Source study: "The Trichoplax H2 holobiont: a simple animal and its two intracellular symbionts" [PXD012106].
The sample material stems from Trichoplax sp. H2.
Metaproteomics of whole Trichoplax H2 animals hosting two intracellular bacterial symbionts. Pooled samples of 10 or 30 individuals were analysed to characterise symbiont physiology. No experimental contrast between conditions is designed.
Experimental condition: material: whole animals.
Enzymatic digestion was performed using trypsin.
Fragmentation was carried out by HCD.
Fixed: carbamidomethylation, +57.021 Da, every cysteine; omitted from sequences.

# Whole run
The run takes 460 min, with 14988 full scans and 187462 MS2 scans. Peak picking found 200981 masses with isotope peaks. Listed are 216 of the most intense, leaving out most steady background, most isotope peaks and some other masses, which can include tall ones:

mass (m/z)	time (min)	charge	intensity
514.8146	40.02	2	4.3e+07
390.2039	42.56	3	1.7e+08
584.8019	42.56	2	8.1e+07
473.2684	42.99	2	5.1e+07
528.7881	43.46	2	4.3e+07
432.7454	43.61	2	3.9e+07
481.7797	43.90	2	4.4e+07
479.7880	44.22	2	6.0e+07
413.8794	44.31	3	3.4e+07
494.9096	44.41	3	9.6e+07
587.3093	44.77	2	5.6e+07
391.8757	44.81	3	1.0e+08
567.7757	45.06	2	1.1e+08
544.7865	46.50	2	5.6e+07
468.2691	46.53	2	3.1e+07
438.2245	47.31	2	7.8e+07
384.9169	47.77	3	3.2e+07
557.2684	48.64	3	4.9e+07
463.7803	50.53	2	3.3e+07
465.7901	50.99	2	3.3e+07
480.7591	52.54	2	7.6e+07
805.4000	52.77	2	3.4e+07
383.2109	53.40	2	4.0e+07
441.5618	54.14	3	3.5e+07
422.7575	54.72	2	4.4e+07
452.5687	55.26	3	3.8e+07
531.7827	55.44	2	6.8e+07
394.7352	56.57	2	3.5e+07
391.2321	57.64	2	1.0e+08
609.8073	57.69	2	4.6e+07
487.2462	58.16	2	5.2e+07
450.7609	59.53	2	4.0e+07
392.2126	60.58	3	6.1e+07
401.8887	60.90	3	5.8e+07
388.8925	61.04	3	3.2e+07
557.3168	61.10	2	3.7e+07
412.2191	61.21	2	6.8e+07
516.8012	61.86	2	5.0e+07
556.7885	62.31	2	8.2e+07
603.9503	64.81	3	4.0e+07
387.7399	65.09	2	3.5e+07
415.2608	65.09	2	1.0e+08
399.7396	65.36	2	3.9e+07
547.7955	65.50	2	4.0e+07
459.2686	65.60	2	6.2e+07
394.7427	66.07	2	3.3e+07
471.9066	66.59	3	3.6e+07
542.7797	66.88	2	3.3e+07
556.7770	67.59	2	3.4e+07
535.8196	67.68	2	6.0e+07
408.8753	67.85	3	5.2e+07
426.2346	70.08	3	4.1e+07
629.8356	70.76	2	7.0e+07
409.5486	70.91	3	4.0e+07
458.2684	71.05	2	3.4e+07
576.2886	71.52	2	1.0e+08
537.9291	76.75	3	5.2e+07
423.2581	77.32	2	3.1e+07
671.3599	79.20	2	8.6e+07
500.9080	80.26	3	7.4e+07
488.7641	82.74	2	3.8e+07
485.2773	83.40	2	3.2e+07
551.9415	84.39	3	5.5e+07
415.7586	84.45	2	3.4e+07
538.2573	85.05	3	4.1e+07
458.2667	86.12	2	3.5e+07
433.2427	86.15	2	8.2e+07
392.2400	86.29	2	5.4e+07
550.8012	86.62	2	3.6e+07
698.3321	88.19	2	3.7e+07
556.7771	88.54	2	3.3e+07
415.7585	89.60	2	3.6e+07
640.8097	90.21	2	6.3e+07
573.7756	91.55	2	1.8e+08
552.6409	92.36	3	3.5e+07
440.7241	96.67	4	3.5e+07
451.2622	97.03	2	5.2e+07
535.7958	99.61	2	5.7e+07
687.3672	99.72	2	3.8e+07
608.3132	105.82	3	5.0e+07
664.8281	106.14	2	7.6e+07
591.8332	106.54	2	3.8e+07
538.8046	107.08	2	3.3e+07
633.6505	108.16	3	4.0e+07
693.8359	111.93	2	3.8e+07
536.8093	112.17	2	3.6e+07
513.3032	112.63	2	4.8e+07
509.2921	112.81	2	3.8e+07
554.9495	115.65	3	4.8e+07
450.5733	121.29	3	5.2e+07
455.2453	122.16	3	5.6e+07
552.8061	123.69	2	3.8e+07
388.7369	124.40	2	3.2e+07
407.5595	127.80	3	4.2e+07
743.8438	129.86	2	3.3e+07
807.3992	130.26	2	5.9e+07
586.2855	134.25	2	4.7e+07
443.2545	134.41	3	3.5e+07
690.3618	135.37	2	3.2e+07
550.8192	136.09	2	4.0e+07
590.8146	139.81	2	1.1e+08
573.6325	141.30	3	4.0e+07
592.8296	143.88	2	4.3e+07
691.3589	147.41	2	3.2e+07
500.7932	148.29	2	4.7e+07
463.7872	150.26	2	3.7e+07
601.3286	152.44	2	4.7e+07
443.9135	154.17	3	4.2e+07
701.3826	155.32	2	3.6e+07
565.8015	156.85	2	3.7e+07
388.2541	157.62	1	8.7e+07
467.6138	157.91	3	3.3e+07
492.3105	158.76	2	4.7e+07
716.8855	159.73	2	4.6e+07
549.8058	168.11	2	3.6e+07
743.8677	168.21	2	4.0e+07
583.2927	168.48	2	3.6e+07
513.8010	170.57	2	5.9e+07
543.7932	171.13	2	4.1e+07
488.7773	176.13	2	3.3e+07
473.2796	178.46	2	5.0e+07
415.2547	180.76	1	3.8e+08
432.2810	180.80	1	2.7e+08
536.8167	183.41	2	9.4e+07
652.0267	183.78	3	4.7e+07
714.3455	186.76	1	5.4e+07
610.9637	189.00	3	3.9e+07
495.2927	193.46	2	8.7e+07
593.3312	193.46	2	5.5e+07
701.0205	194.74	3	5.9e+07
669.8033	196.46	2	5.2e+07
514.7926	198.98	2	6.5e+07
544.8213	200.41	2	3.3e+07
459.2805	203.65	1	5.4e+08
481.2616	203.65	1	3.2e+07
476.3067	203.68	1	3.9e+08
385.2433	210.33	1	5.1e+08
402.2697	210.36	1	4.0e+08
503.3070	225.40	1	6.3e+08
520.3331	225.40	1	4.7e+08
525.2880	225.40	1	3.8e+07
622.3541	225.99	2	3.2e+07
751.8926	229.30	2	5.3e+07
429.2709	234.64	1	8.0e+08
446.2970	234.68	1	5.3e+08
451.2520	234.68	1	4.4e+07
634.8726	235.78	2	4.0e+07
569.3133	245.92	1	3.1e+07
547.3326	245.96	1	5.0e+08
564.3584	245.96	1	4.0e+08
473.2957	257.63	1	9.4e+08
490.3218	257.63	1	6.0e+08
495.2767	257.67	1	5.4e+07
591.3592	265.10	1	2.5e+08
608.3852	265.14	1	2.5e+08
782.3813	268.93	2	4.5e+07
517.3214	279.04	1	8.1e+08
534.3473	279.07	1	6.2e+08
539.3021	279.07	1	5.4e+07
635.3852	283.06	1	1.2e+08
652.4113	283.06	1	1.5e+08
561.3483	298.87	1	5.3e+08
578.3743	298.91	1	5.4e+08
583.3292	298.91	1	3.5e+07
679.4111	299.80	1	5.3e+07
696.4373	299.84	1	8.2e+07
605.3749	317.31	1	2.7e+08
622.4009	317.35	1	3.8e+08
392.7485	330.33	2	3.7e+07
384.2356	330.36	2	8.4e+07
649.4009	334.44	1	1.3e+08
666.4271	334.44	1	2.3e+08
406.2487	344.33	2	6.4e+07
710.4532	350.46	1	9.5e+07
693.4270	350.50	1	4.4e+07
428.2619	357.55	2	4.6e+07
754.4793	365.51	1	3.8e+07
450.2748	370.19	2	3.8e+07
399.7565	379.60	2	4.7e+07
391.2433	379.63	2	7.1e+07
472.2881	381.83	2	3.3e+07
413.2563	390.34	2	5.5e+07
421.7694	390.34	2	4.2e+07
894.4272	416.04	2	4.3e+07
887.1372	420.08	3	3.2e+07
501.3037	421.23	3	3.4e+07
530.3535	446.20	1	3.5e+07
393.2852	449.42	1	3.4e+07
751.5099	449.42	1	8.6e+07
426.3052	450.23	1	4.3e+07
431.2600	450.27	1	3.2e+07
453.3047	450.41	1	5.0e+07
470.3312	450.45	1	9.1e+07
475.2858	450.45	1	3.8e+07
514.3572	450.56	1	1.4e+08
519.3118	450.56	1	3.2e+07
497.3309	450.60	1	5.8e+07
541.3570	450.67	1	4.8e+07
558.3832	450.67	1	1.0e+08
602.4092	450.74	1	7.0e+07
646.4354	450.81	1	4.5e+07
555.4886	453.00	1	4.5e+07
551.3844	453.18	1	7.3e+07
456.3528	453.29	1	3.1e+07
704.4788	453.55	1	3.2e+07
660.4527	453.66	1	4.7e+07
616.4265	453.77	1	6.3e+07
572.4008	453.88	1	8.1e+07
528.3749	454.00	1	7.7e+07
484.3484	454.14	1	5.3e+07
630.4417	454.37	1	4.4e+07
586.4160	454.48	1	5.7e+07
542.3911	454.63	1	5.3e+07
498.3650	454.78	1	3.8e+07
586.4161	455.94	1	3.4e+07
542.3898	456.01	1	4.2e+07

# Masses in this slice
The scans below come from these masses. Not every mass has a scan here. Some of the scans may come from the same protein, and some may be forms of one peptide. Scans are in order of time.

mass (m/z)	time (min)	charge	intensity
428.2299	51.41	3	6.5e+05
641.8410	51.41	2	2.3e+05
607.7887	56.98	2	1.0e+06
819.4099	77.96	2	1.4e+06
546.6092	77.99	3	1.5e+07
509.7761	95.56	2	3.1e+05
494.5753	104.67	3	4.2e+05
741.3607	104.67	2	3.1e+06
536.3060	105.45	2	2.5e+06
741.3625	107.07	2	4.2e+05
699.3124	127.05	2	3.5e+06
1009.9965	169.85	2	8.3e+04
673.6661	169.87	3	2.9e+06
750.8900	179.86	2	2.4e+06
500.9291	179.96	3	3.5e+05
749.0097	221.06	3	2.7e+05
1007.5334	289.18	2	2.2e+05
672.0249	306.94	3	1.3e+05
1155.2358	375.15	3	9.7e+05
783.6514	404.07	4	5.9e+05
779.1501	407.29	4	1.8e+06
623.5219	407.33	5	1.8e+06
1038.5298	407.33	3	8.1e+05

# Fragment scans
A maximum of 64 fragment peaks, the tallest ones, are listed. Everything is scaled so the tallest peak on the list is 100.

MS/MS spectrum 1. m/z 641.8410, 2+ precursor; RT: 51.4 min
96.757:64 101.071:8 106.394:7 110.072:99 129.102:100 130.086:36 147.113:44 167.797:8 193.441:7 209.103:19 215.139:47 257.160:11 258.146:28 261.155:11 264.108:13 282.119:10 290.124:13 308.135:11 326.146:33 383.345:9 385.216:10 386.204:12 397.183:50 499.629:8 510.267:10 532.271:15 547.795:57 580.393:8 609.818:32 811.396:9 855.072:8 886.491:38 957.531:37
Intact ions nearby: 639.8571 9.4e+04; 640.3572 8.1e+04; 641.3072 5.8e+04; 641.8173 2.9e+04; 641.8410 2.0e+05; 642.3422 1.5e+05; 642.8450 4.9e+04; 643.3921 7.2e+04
Possible peptides:
#1 STHALQLEQQK - 0.99
Peak identities:
mz,ion
101.07,Q immonium
110.07,H immonium
129.10,y1-H2O
130.09,y1-NH3
147.11,y1
209.10,int HA
257.16,y2-H2O
258.15,y2-NH3
308.14,b3-H2O
326.15,b3
385.22,y3-H2O
386.20,y3-NH3
397.18,b4
510.27,b5
532.27,y4
547.80,y9^2+
886.49,y7
957.53,y8

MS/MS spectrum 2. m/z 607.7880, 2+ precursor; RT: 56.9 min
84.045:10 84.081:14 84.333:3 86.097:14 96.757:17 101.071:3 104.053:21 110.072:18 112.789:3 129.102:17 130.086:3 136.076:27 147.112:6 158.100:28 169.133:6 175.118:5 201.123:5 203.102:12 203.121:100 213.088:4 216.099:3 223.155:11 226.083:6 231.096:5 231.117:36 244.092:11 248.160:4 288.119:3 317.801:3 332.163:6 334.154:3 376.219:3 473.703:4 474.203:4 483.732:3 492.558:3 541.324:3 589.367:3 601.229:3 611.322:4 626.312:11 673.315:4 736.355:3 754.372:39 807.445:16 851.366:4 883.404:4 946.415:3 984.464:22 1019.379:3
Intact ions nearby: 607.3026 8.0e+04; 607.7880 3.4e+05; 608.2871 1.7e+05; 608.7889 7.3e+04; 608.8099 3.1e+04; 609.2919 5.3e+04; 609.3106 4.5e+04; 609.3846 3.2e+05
Possible peptides:
#1 MVTEGASYQTK - 0.99
Peak identities:
mz,ion
84.05,E-H2O immonium
84.08,K-NH3 immonium
101.07,Q immonium
104.05,M immonium
129.10,y1-H2O
130.09,y1-NH3
136.08,Y immonium
147.11,y1
201.12,int VT
203.10,int TE-CO
203.12,a2
213.09,int TE-H2O
216.10,int GAS
231.10,int TE
231.12,b2
248.16,y2
288.12,int TEG
332.16,b3
376.22,y3
483.73,y9-H2O^2+
626.31,y5
736.36,y7-H2O
754.37,y7
883.40,y8
984.46,y9

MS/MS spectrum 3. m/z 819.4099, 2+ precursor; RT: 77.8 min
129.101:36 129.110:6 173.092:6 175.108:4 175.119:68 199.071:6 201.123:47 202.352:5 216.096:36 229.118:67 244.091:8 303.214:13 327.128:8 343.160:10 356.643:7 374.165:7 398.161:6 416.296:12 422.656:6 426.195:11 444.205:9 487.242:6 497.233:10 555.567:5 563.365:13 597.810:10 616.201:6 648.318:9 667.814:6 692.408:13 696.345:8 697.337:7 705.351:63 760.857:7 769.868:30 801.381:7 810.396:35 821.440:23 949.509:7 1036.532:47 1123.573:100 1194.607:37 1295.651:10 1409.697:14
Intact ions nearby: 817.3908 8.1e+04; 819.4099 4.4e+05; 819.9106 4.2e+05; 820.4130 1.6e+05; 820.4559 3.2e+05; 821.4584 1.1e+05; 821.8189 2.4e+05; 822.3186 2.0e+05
Possible peptides:
#1 VENTASSQEEFLKR - 0.99
Peak identities:
mz,ion
173.09,int TA
175.12,y1
201.12,a2
216.10,int NT
229.12,b2
244.09,int EN
303.21,y2
343.16,b3
374.17,int NTAS
416.30,y3
426.20,b4-H2O
444.21,b4
497.23,b5-H2O
563.37,y4
597.81,y10^2+
692.41,y5
696.35,y12-H2O^2+
705.35,y12^2+
769.87,y13^2+
810.40,precursor-H2O^2+
821.44,y6
949.51,y7
1036.53,y8
1123.57,y9
1194.61,y10
1295.65,y11
1409.70,y12

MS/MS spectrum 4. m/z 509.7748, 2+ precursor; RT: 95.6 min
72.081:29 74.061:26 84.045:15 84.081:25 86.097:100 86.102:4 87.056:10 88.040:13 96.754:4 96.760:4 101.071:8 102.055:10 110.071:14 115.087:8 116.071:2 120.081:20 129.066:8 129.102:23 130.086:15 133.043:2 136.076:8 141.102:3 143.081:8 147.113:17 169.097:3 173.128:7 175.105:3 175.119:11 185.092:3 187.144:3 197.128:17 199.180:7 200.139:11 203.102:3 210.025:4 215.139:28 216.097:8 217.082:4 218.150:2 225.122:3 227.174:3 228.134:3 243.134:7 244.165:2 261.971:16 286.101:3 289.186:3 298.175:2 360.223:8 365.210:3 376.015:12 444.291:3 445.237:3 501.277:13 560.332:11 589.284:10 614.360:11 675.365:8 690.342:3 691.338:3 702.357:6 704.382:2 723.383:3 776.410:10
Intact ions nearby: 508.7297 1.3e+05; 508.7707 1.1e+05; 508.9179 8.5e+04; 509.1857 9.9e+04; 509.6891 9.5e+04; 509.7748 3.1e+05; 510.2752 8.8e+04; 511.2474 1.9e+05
Possible peptides:
#1 EITDSIAAAK - 0.99
Peak identities:
mz,ion
74.06,T immonium
84.05,E-H2O immonium
84.08,K-NH3 immonium
86.10,L/I immonium
88.04,D immonium
102.06,a1
129.10,y1-H2O
130.09,y1-NH3
147.11,y1
200.14,y2-H2O
215.14,a2
218.15,y2
225.12,b2-H2O
243.13,b2
289.19,y3
360.22,y4
560.33,y6
675.37,y7
776.41,y8

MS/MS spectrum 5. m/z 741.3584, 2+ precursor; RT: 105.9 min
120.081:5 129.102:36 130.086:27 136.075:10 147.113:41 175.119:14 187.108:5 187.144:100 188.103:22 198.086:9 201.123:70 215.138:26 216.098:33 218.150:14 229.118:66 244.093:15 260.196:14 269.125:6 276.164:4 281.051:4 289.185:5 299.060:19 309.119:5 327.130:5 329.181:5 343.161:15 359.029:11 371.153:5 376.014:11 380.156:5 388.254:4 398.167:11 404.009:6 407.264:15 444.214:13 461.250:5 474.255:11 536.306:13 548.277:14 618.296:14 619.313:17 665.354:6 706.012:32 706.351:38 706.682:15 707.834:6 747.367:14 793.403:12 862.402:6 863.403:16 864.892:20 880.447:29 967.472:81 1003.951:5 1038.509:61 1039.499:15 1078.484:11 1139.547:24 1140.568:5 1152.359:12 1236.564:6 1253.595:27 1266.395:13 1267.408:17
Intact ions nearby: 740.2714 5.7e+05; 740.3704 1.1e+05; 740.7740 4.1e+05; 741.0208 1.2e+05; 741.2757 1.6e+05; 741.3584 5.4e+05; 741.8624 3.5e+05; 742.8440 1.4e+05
Compared with scan 3, the neutral mass is about 156.10 Da lighter. Recurring here: scan 3's b2, b3 and b4. Shifted by that mass: that scan's y2 to 147.11 (y1 here), y3 to 260.20 (y2 here), y4 to 407.26 (y3 here), y5 to 536.31 (y4 here), y7 to 793.40 (y6 here).
Possible peptides:
#1 VENTASSQEEFLK - 0.99
Peak identities:
mz,ion
120.08,F immonium
129.10,y1-H2O
130.09,y1-NH3
147.11,y1
188.10,int NT-CO
198.09,int NT-H2O
201.12,a2
216.10,int NT
229.12,b2
244.09,int EN
260.20,y2
343.16,b3
407.26,y3
444.21,b4
536.31,y4
618.30,y11-H2O^2+
665.35,y5
793.40,y6
863.40,y7-NH3
880.45,y7
967.47,y8
1038.51,y9
1139.55,y10
1236.56,y11-NH3
1253.60,y11

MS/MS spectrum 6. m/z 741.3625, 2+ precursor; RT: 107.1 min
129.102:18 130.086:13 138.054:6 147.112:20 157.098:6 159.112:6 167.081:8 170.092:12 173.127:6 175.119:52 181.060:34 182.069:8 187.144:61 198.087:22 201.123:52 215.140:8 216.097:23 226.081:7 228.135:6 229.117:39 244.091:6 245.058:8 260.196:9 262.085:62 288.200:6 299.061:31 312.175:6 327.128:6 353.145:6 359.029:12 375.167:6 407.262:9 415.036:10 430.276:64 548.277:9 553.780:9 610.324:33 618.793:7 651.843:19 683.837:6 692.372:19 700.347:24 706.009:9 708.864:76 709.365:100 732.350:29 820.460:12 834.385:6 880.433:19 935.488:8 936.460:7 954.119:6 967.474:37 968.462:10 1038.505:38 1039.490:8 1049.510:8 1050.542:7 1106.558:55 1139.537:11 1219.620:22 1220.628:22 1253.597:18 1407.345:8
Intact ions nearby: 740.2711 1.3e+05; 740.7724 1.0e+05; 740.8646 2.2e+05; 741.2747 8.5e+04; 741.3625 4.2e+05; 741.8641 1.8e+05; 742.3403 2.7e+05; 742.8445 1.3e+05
The same precursor as scan 5. Recurring here: that scan's b2, y1, y2, y3, y7, y8, y9 and y11.
Possible peptides:
#1 VENTASSQEEFLK - 0.98
Peak identities:
mz,ion
129.10,y1-H2O
130.09,y1-NH3
147.11,y1
201.12,a2
229.12,b2
260.20,y2
407.26,y3
618.79,y11-NH3^2+
732.35,precursor-H2O^2+
880.43,y7
967.47,y8
1038.51,y9
1253.60,y11

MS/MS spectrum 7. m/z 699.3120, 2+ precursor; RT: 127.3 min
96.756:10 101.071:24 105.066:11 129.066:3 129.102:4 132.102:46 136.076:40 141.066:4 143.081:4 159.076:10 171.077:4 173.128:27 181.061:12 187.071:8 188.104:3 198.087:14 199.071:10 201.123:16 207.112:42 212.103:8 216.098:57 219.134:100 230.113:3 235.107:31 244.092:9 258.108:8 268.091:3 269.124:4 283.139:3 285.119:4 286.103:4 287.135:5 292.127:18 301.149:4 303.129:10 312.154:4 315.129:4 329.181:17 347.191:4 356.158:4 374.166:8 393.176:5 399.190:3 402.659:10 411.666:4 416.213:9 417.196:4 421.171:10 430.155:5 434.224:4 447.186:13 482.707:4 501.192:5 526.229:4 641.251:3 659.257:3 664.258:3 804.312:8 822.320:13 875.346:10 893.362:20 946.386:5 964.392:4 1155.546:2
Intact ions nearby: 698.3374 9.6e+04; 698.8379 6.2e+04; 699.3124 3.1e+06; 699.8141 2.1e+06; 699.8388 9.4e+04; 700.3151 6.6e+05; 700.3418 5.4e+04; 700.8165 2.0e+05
Possible peptides:
#1 YAGEGADSAAASQSL - 0.99
Peak identities:
mz,ion
101.07,Q immonium
129.07,int AG
132.10,y1
136.08,Y immonium
141.07,int SA-H2O
143.08,int AA
159.08,int SA
187.07,int GE
188.10,int SQ-CO
198.09,int SQ-H2O
201.12,y2-H2O
207.11,a2
212.10,int SAA-H2O
216.10,int SQ
219.13,y2
230.11,int SAA
235.11,b2
244.09,int GEG
258.11,int AGE
269.12,int ASQ-H2O
285.12,int SQS-H2O
287.14,int ASQ
292.13,b3
301.15,int SAAA
303.13,int SQS
315.13,int AGEG
329.18,y3-H2O
347.19,y3
374.17,int ASQS
393.18,a4
416.21,y4-H2O
417.20,y4-NH3
421.17,b4
434.22,y4
664.26,b7
804.31,b9-H2O
822.32,b9
875.35,b10-H2O
893.36,b10
946.39,b11-H2O
964.39,b11

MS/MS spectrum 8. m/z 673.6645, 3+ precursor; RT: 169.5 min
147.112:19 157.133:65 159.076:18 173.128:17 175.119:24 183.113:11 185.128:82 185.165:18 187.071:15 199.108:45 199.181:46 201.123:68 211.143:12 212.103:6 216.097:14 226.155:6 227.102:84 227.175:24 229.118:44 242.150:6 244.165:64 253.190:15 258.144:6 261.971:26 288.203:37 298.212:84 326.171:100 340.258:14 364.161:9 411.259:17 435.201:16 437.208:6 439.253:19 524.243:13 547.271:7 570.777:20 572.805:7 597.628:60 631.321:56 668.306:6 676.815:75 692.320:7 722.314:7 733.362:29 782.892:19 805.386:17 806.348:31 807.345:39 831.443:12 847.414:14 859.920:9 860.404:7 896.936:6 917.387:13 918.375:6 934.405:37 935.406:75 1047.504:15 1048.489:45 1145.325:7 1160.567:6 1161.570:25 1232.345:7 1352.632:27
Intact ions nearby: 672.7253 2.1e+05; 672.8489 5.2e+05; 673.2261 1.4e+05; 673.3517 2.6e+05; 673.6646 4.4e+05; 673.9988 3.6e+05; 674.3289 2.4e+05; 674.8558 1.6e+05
Possible peptides:
#1 VEPEVIPDGDHSLPVCQK - 0.99
Peak identities:
mz,ion
147.11,y1
201.12,a2
229.12,b2
258.14,y2-NH3
326.17,b3
435.20,y3
437.21,b4-H2O
439.25,int PEVI
570.78,y10^2+
597.63,y16^3+
631.32,y5
668.31,y12-NH3^2+
676.82,y12^2+
733.36,y13^2+
782.89,y14^2+
831.44,y7
847.41,y15^2+
1352.63,y12

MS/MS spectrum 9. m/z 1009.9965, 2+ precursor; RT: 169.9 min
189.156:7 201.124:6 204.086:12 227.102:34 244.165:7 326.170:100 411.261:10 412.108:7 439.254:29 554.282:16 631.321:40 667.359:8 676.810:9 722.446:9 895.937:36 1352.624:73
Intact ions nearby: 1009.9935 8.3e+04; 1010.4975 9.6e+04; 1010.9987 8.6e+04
The same neutral mass as scan 8, at another charge and at about the same time. Shared peaks include scan 8's b3, y5, y12 and y12^2+.
Possible peptides:
#1 VEPEVIPDGDHSLPVCQK - 0.90
Peak identities:
mz,ion
201.12,a2
227.10,int EP
326.17,b3
439.25,int PEVI
554.28,b5
631.32,y5
667.36,b6
676.81,y12^2+
895.94,y16^2+
1352.62,y12

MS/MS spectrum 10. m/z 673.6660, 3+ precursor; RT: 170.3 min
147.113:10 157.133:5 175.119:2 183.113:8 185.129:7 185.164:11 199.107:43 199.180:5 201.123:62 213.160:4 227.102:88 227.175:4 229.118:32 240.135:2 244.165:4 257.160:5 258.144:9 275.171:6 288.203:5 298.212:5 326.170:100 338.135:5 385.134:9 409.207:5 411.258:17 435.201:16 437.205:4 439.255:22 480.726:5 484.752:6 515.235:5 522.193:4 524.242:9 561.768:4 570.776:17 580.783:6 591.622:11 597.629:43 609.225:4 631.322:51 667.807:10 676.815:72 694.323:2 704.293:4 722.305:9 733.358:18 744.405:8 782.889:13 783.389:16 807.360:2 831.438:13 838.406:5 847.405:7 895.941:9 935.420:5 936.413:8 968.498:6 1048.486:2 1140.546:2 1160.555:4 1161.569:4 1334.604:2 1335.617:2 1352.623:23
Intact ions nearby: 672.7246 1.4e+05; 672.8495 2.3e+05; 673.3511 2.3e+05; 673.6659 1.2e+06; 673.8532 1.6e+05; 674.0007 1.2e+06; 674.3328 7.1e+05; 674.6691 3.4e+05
Same neutral mass as scan 9, in a different charge state and at about the same time. Recurring here: scan 9's b3, y5, y12, y12^2+ and y16^2+.
Possible peptides:
#1 VEPEVIPDGDHSLPVCQK - 0.99
Peak identities:
mz,ion
147.11,y1
185.16,int VI-CO
199.11,int EP-CO
201.12,a2
213.16,int VI
227.10,int EP
229.12,b2
257.16,y2-H2O
258.14,y2-NH3
275.17,y2
326.17,b3
385.13,int PDGD
435.20,y3
437.21,b4-H2O
439.26,int PEVI
484.75,y8^2+
522.19,int PDGDH
561.77,y10-H2O^2+
570.78,y10^2+
597.63,y16^3+
609.23,int PDGDHS
631.32,y5
667.81,y12-H2O^2+
676.82,y12^2+
733.36,y13^2+
744.41,y6
782.89,y14^2+
783.39,y14^2+ isotope
831.44,y7
838.41,y15-H2O^2+
847.41,y15^2+
895.94,y16^2+
968.50,y8
1140.55,y10
1334.60,y12-H2O
1335.62,y12-H2O isotope
1352.62,y12

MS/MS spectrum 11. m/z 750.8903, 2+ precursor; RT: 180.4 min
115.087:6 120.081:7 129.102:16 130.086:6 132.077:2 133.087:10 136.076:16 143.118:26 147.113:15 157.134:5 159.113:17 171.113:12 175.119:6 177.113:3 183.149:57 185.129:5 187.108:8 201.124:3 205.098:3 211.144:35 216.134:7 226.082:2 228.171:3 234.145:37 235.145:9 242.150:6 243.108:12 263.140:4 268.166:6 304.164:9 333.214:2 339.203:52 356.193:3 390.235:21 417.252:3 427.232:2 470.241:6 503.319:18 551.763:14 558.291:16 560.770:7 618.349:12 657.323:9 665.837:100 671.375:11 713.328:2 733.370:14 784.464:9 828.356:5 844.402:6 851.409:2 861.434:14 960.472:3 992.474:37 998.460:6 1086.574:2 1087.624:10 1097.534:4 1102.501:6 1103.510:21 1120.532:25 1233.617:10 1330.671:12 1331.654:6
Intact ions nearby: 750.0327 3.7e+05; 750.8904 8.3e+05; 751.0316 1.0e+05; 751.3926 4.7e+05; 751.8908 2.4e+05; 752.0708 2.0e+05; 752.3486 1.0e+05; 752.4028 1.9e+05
Possible peptides:
#1 GLPAGLAEVEM[Oxidation]IER - 0.99
Peak identities:
mz,ion
143.12,a2
171.11,b2
175.12,y1
242.15,int AGL
268.17,b3
304.16,y2
339.20,b4
657.32,y12-NH3^2+
665.84,y12^2+
992.47,y8
1233.62,y11
1330.67,y12

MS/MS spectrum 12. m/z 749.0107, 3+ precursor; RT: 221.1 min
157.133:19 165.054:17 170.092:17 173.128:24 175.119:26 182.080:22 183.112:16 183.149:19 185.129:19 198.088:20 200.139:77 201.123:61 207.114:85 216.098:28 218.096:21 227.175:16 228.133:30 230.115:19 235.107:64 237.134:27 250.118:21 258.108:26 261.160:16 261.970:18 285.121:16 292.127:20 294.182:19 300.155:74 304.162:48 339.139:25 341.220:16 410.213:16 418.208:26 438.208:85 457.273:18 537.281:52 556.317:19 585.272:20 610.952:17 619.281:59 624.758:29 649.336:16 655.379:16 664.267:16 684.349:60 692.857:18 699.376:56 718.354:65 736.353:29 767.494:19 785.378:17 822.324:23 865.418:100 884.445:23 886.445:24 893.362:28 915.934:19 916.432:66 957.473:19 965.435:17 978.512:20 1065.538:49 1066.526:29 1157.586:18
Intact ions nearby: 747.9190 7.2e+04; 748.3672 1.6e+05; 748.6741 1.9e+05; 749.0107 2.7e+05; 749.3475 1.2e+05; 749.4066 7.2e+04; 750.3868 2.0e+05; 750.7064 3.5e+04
Possible peptides:
#1 YAGEGADSAAASQSLFVSNHVY picked at isotope +1 - 0.98
Peak identities:
mz,ion
182.08,y1
207.11,a2
230.12,int SAA
235.11,b2
258.11,int AGE
292.13,b3
339.14,int SNH
418.21,y3
438.21,int VSNH
619.28,y5
664.27,b7
718.35,y6
822.32,b9
865.42,y7
893.36,b10
978.51,y8
1065.54,y9

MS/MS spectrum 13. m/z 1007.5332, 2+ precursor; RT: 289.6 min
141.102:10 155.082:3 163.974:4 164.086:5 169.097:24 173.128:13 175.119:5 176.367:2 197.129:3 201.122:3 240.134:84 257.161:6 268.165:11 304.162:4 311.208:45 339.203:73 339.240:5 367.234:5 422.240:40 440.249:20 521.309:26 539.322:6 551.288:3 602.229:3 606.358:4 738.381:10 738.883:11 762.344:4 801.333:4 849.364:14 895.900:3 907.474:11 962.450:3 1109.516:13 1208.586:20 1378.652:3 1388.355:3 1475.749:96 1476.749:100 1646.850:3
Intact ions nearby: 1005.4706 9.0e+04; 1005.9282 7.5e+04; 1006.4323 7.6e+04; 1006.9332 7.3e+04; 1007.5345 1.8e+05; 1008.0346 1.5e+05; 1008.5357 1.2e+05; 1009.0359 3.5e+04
Possible peptides:
#1 TVPAAVPGIVFLSGGQSEER - 0.99
Peak identities:
mz,ion
141.10,int PA-CO
155.08,int PG
169.10,int PA
173.13,a2
175.12,y1
197.13,int VP
201.12,b2
240.13,int PAA
268.17,int VPA
304.16,y2
339.20,int VPAA
367.23,int VPGI
422.24,b5-H2O
440.25,b5
521.31,b6-H2O
539.32,b6
738.38,y14^2+
738.88,y14^2+ isotope
762.34,y7
849.36,y8
907.47,y18^2+
962.45,y9
1109.52,y10
1208.59,y11
1475.75,y14
1476.75,y14 isotope

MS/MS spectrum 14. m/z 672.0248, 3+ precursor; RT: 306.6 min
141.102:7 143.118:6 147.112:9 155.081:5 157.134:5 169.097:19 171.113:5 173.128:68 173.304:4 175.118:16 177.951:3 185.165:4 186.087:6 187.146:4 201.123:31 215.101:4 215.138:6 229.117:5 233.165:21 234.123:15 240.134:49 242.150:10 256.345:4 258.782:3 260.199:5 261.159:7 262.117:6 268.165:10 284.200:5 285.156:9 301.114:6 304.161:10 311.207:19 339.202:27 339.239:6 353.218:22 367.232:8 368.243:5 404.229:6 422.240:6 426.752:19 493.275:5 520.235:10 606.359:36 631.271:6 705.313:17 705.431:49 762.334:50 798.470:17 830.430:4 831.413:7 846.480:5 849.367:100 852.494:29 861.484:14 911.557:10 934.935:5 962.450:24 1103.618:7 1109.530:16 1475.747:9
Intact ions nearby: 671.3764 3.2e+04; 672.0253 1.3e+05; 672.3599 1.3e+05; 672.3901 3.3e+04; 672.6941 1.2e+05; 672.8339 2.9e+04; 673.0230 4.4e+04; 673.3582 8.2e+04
Same neutral mass as scan 13, in a different charge state, but 17 min later. Shared peaks include that scan's b2, y1, y2, y7, y8, y9 and y14.
Possible peptides:
#1 TVPAAVPGIVFLSGGQSEER - 0.99
Peak identities:
mz,ion
173.13,a2
175.12,y1
201.12,b2
240.13,int PAA
242.15,int AAV
268.17,int VPA
304.16,y2
339.20,int VPAA
367.23,int VPGI
422.24,b5-H2O
493.28,int PAAVPG
520.24,y4
631.27,y5-NH3
705.31,y6
762.33,y7
849.37,y8
962.45,y9
1475.75,y14

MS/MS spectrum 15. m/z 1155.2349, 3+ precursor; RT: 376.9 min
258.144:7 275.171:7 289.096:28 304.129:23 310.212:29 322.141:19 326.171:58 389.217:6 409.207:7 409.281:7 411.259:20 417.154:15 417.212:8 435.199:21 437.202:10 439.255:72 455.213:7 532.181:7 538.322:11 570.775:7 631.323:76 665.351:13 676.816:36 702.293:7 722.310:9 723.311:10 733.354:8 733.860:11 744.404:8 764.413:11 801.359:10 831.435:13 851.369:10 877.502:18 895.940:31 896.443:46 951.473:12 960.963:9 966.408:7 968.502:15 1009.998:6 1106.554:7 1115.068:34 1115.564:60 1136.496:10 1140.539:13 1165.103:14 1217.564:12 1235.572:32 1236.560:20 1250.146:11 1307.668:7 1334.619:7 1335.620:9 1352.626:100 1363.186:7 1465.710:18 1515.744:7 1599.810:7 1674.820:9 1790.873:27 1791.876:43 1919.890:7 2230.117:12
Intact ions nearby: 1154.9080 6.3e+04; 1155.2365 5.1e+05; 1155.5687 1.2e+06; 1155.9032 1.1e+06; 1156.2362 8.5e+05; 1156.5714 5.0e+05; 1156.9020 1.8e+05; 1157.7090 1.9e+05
Relative to scan 9, this peptide measures about 1444.70 Da heavier. Shared peaks include that scan's y5, y12, y12^2+ and y16^2+.
Possible peptides:
#1 YASICQQN[Deamidated]GIVPIVEPEVIPDGDHSLPVCQK - 0.85
Peak identities:
mz,ion
258.14,y2-NH3
275.17,y2
289.10,int CQ
304.13,b3-H2O
310.21,int IVP
322.14,b3
326.17,int VEP
409.28,int VPIV
417.15,int CQQ
417.21,b4-H2O
435.20,y3
439.26,int PIVE
455.21,int VEPE
532.18,int CQQN[Deamidated]
570.78,y10^2+
631.32,y5
665.35,int PIVEPE
676.82,y12^2+
723.31,b6
733.35,y13^2+
733.86,y13^2+ isotope
744.40,y6
831.44,y7
851.37,b7
895.94,y16^2+
896.44,y16^2+ isotope
951.47,y8-NH3
966.41,b8
968.50,y8
1010.00,y18^2+
1106.55,y20-NH3^2+
1115.07,y20^2+
1115.56,y20^2+ isotope
1136.50,b10
1140.54,y10
1217.56,b11-H2O
1235.57,b11
1334.62,y12-H2O
1335.62,y12-NH3
1352.63,y12
1465.71,y13
1790.87,y16
1791.88,y16 isotope
1919.89,y17

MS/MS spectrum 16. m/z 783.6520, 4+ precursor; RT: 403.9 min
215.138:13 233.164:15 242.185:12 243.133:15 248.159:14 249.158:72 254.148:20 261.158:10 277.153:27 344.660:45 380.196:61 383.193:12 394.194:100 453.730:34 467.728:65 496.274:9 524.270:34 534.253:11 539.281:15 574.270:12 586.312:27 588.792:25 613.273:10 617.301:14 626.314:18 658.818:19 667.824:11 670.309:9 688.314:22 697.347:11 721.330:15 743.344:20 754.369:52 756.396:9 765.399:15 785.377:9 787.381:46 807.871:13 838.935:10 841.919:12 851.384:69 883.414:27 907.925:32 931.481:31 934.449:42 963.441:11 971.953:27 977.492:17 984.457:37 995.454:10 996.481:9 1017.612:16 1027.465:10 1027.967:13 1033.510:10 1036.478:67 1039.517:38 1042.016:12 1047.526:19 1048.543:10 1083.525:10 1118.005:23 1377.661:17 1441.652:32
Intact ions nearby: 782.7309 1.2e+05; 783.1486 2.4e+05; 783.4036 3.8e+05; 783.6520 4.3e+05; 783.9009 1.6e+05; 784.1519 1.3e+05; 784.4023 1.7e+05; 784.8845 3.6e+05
Possible peptides:
#1 ALHDHNVFLEGTLLKPNM[Oxidation]VTEGASYQTK picked at isotope +2 - 0.99
Peak identities:
mz,ion
215.14,int TL
233.16,int FL-CO
242.19,int LK
243.13,int LE
248.16,y2
261.16,int FL
344.66,b6^2+
394.19,b7^2+
467.73,b8^2+
524.27,b9^2+
539.28,y4
574.27,b5
588.79,b10^2+
617.30,b11^2+
626.31,y5
658.82,b12-H2O^2+
667.82,b12^2+
688.31,b6
697.35,y6
721.33,y13^2+
754.37,y7
785.38,y14^2+
787.38,b7
841.92,y15^2+
883.41,y8
934.45,b8
977.49,y18^2+
984.46,y9
1033.51,y19-NH3^2+
1042.02,y19^2+
1047.53,b9
1083.53,y10
1377.66,y13-CH4SO
1441.65,y13

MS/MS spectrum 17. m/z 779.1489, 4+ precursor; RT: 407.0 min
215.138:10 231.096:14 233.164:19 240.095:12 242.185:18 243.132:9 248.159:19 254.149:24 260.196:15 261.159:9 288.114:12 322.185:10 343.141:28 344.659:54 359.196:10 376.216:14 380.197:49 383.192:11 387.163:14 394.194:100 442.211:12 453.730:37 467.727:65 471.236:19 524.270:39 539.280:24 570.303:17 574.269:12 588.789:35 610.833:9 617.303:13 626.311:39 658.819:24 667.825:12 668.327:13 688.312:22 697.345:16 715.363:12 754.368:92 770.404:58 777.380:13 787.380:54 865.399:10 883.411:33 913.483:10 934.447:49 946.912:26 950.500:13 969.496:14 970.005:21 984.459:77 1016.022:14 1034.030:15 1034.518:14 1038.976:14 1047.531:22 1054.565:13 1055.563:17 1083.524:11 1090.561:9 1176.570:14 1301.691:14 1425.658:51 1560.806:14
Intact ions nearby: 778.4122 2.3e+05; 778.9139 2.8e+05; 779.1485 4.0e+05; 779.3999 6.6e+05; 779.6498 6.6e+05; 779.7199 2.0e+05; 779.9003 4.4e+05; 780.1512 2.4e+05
Relative to scan 2, this peptide measures about 1899.01 Da heavier. Shared peaks include scan 2's y2, y3, y5, y7, y8 and y9.
Possible peptides:
#1 ALHDHNVFLEGTLLKPNMVTEGASYQTK - 0.99
Peak identities:
mz,ion
215.14,int TL
231.10,int TE
233.16,int FL-CO
242.19,int LK
243.13,int LE
248.16,y2
261.16,int FL
322.19,b3
343.14,int PNM
344.66,b6^2+
376.22,y3
394.19,b7^2+
442.21,y8^2+
467.73,b8^2+
471.24,int KPNM
524.27,b9^2+
539.28,y4
574.27,b5
588.79,b10^2+
617.30,b11^2+
626.31,y5
658.82,b12-H2O^2+
667.83,b12^2+
668.33,b12^2+ isotope
688.31,b6
697.35,y6
715.36,b13-H2O^2+
754.37,y7
777.38,y14^2+
787.38,b7
865.40,y8-H2O
883.41,y8
934.45,b8
950.50,b17^2+
969.50,y18^2+
970.01,y18^2+ isotope
984.46,y9
1016.02,b18^2+
1047.53,b9
1083.52,y10
1090.56,y20^2+
1176.57,b10
1425.66,y13
1560.81,b14

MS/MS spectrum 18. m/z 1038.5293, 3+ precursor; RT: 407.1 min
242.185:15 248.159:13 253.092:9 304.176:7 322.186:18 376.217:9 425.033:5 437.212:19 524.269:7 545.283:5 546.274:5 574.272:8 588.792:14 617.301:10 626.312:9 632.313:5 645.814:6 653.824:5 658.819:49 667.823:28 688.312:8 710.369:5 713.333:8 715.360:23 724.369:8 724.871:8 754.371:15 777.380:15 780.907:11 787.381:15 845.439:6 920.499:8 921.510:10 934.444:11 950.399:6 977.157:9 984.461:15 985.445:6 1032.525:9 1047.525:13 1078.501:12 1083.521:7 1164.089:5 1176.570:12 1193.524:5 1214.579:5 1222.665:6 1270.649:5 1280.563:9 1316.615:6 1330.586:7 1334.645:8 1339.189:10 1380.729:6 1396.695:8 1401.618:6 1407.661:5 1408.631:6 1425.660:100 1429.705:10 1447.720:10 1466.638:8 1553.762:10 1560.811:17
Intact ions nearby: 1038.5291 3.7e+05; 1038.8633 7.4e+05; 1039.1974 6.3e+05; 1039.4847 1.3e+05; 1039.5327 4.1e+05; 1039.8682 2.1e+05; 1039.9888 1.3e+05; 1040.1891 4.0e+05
The same neutral mass as scan 17, in a different charge state and at about the same time. Shared peaks include scan 17's y2, y3, y5, y7, y9, y10, y13 and y14^2+.
Possible peptides:
#1 ALHDHNVFLEGTLLKPNMVTEGASYQTK - 0.99
Peak identities:
mz,ion
242.19,int LK
248.16,y2
253.09,int HD
304.18,b3-H2O
322.19,b3
376.22,y3
437.21,b4
524.27,b9^2+
546.27,a5
574.27,b5
588.79,b10^2+
617.30,b11^2+
626.31,y5
658.82,b12-H2O^2+
667.82,b12^2+
688.31,b6
713.33,y13^2+
715.36,b13-H2O^2+
724.37,b13^2+
724.87,b13^2+ isotope
754.37,y7
777.38,y14^2+
780.91,b14^2+
787.38,b7
934.44,b8
984.46,y9
1032.53,precursor-H2O^3+
1047.53,b9
1083.52,y10
1164.09,y21^2+
1176.57,b10
1214.58,y11
1270.65,y23^2+
1316.62,b12-H2O
1334.65,b12
1339.19,y24^2+
1396.70,y25^2+
1407.66,y13-H2O
1408.63,y13-NH3
1425.66,y13
1429.71,b13-H2O
1447.72,b13
1553.76,y14
1560.81,b14

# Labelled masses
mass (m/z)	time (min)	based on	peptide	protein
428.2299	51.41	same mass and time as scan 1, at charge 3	STHALQLEQQK	Cilia- and flagella-associated protein 91 (B3RU83)
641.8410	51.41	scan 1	STHALQLEQQK	Cilia- and flagella-associated protein 91 (B3RU83)
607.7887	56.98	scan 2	MVTEGASYQTK	Fructose-bisphosphate aldolase (B3S803)
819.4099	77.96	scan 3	VENTASSQEEFLKR	Fructose-bisphosphate aldolase (B3S803)
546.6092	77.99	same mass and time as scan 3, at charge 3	VENTASSQEEFLKR	Fructose-bisphosphate aldolase (B3S803)
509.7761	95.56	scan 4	EITDSIAAAK	Cilia- and flagella-associated protein 91 (B3RU83)
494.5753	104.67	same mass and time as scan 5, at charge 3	VENTASSQEEFLK	Fructose-bisphosphate aldolase (B3S803)
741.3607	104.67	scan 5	VENTASSQEEFLK	Fructose-bisphosphate aldolase (B3S803)
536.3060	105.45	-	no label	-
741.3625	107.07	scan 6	VENTASSQEEFLK	Fructose-bisphosphate aldolase (B3S803)
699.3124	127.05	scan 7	YAGEGADSAAASQSL	Fructose-bisphosphate aldolase (B3S803)
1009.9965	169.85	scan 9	VEPEVIPDGDHSLPVCQK	Fructose-bisphosphate aldolase (B3S803)
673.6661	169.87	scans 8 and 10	VEPEVIPDGDHSLPVCQK	Fructose-bisphosphate aldolase (B3S803)
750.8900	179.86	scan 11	GLPAGLAEVEM[Oxidation]IER	Cilia- and flagella-associated protein 91 (B3RU83)
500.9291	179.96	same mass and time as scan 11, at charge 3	GLPAGLAEVEM[Oxidation]IER	Cilia- and flagella-associated protein 91 (B3RU83)
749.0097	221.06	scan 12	YAGEGADSAAASQSLFVSNHVY picked at isotope +1	Fructose-bisphosphate aldolase (B3S803)
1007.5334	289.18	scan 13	TVPAAVPGIVFLSGGQSEER	Fructose-bisphosphate aldolase (B3S803)
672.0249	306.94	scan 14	TVPAAVPGIVFLSGGQSEER	Fructose-bisphosphate aldolase (B3S803)
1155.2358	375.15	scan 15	YASICQQN[Deamidated]GIVPIVEPEVIPDGDHSLPVCQK	Fructose-bisphosphate aldolase (B3S803)
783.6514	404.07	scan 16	ALHDHNVFLEGTLLKPNM[Oxidation]VTEGASYQTK picked at isotope +2	Fructose-bisphosphate aldolase (B3S803)
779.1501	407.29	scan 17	ALHDHNVFLEGTLLKPNMVTEGASYQTK	Fructose-bisphosphate aldolase (B3S803)
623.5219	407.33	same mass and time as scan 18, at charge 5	ALHDHNVFLEGTLLKPNMVTEGASYQTK	Fructose-bisphosphate aldolase (B3S803)
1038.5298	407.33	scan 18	ALHDHNVFLEGTLLKPNMVTEGASYQTK	Fructose-bisphosphate aldolase (B3S803)

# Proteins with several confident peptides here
- Scans 1, 4 and 11: 3 peptides of Cilia- and flagella-associated protein 91 (TRIADDRAFT_55191, B3RU83, Trichoplax adhaerens). These scans cover residues 160-173, 374-383 and 457-467 of its 744 residues.
- Scans 2, 3, 5, 6, 7, 8, 9, 10, 12, 13, 14, 15, 16, 17 and 18: 9 peptides of Fructose-bisphosphate aldolase (TRIADDRAFT_38271, B3S803, Trichoplax adhaerens). These scans cover residues 171-201, 213-240, 257-276, 315-328 and 340-361 of its 361 residues.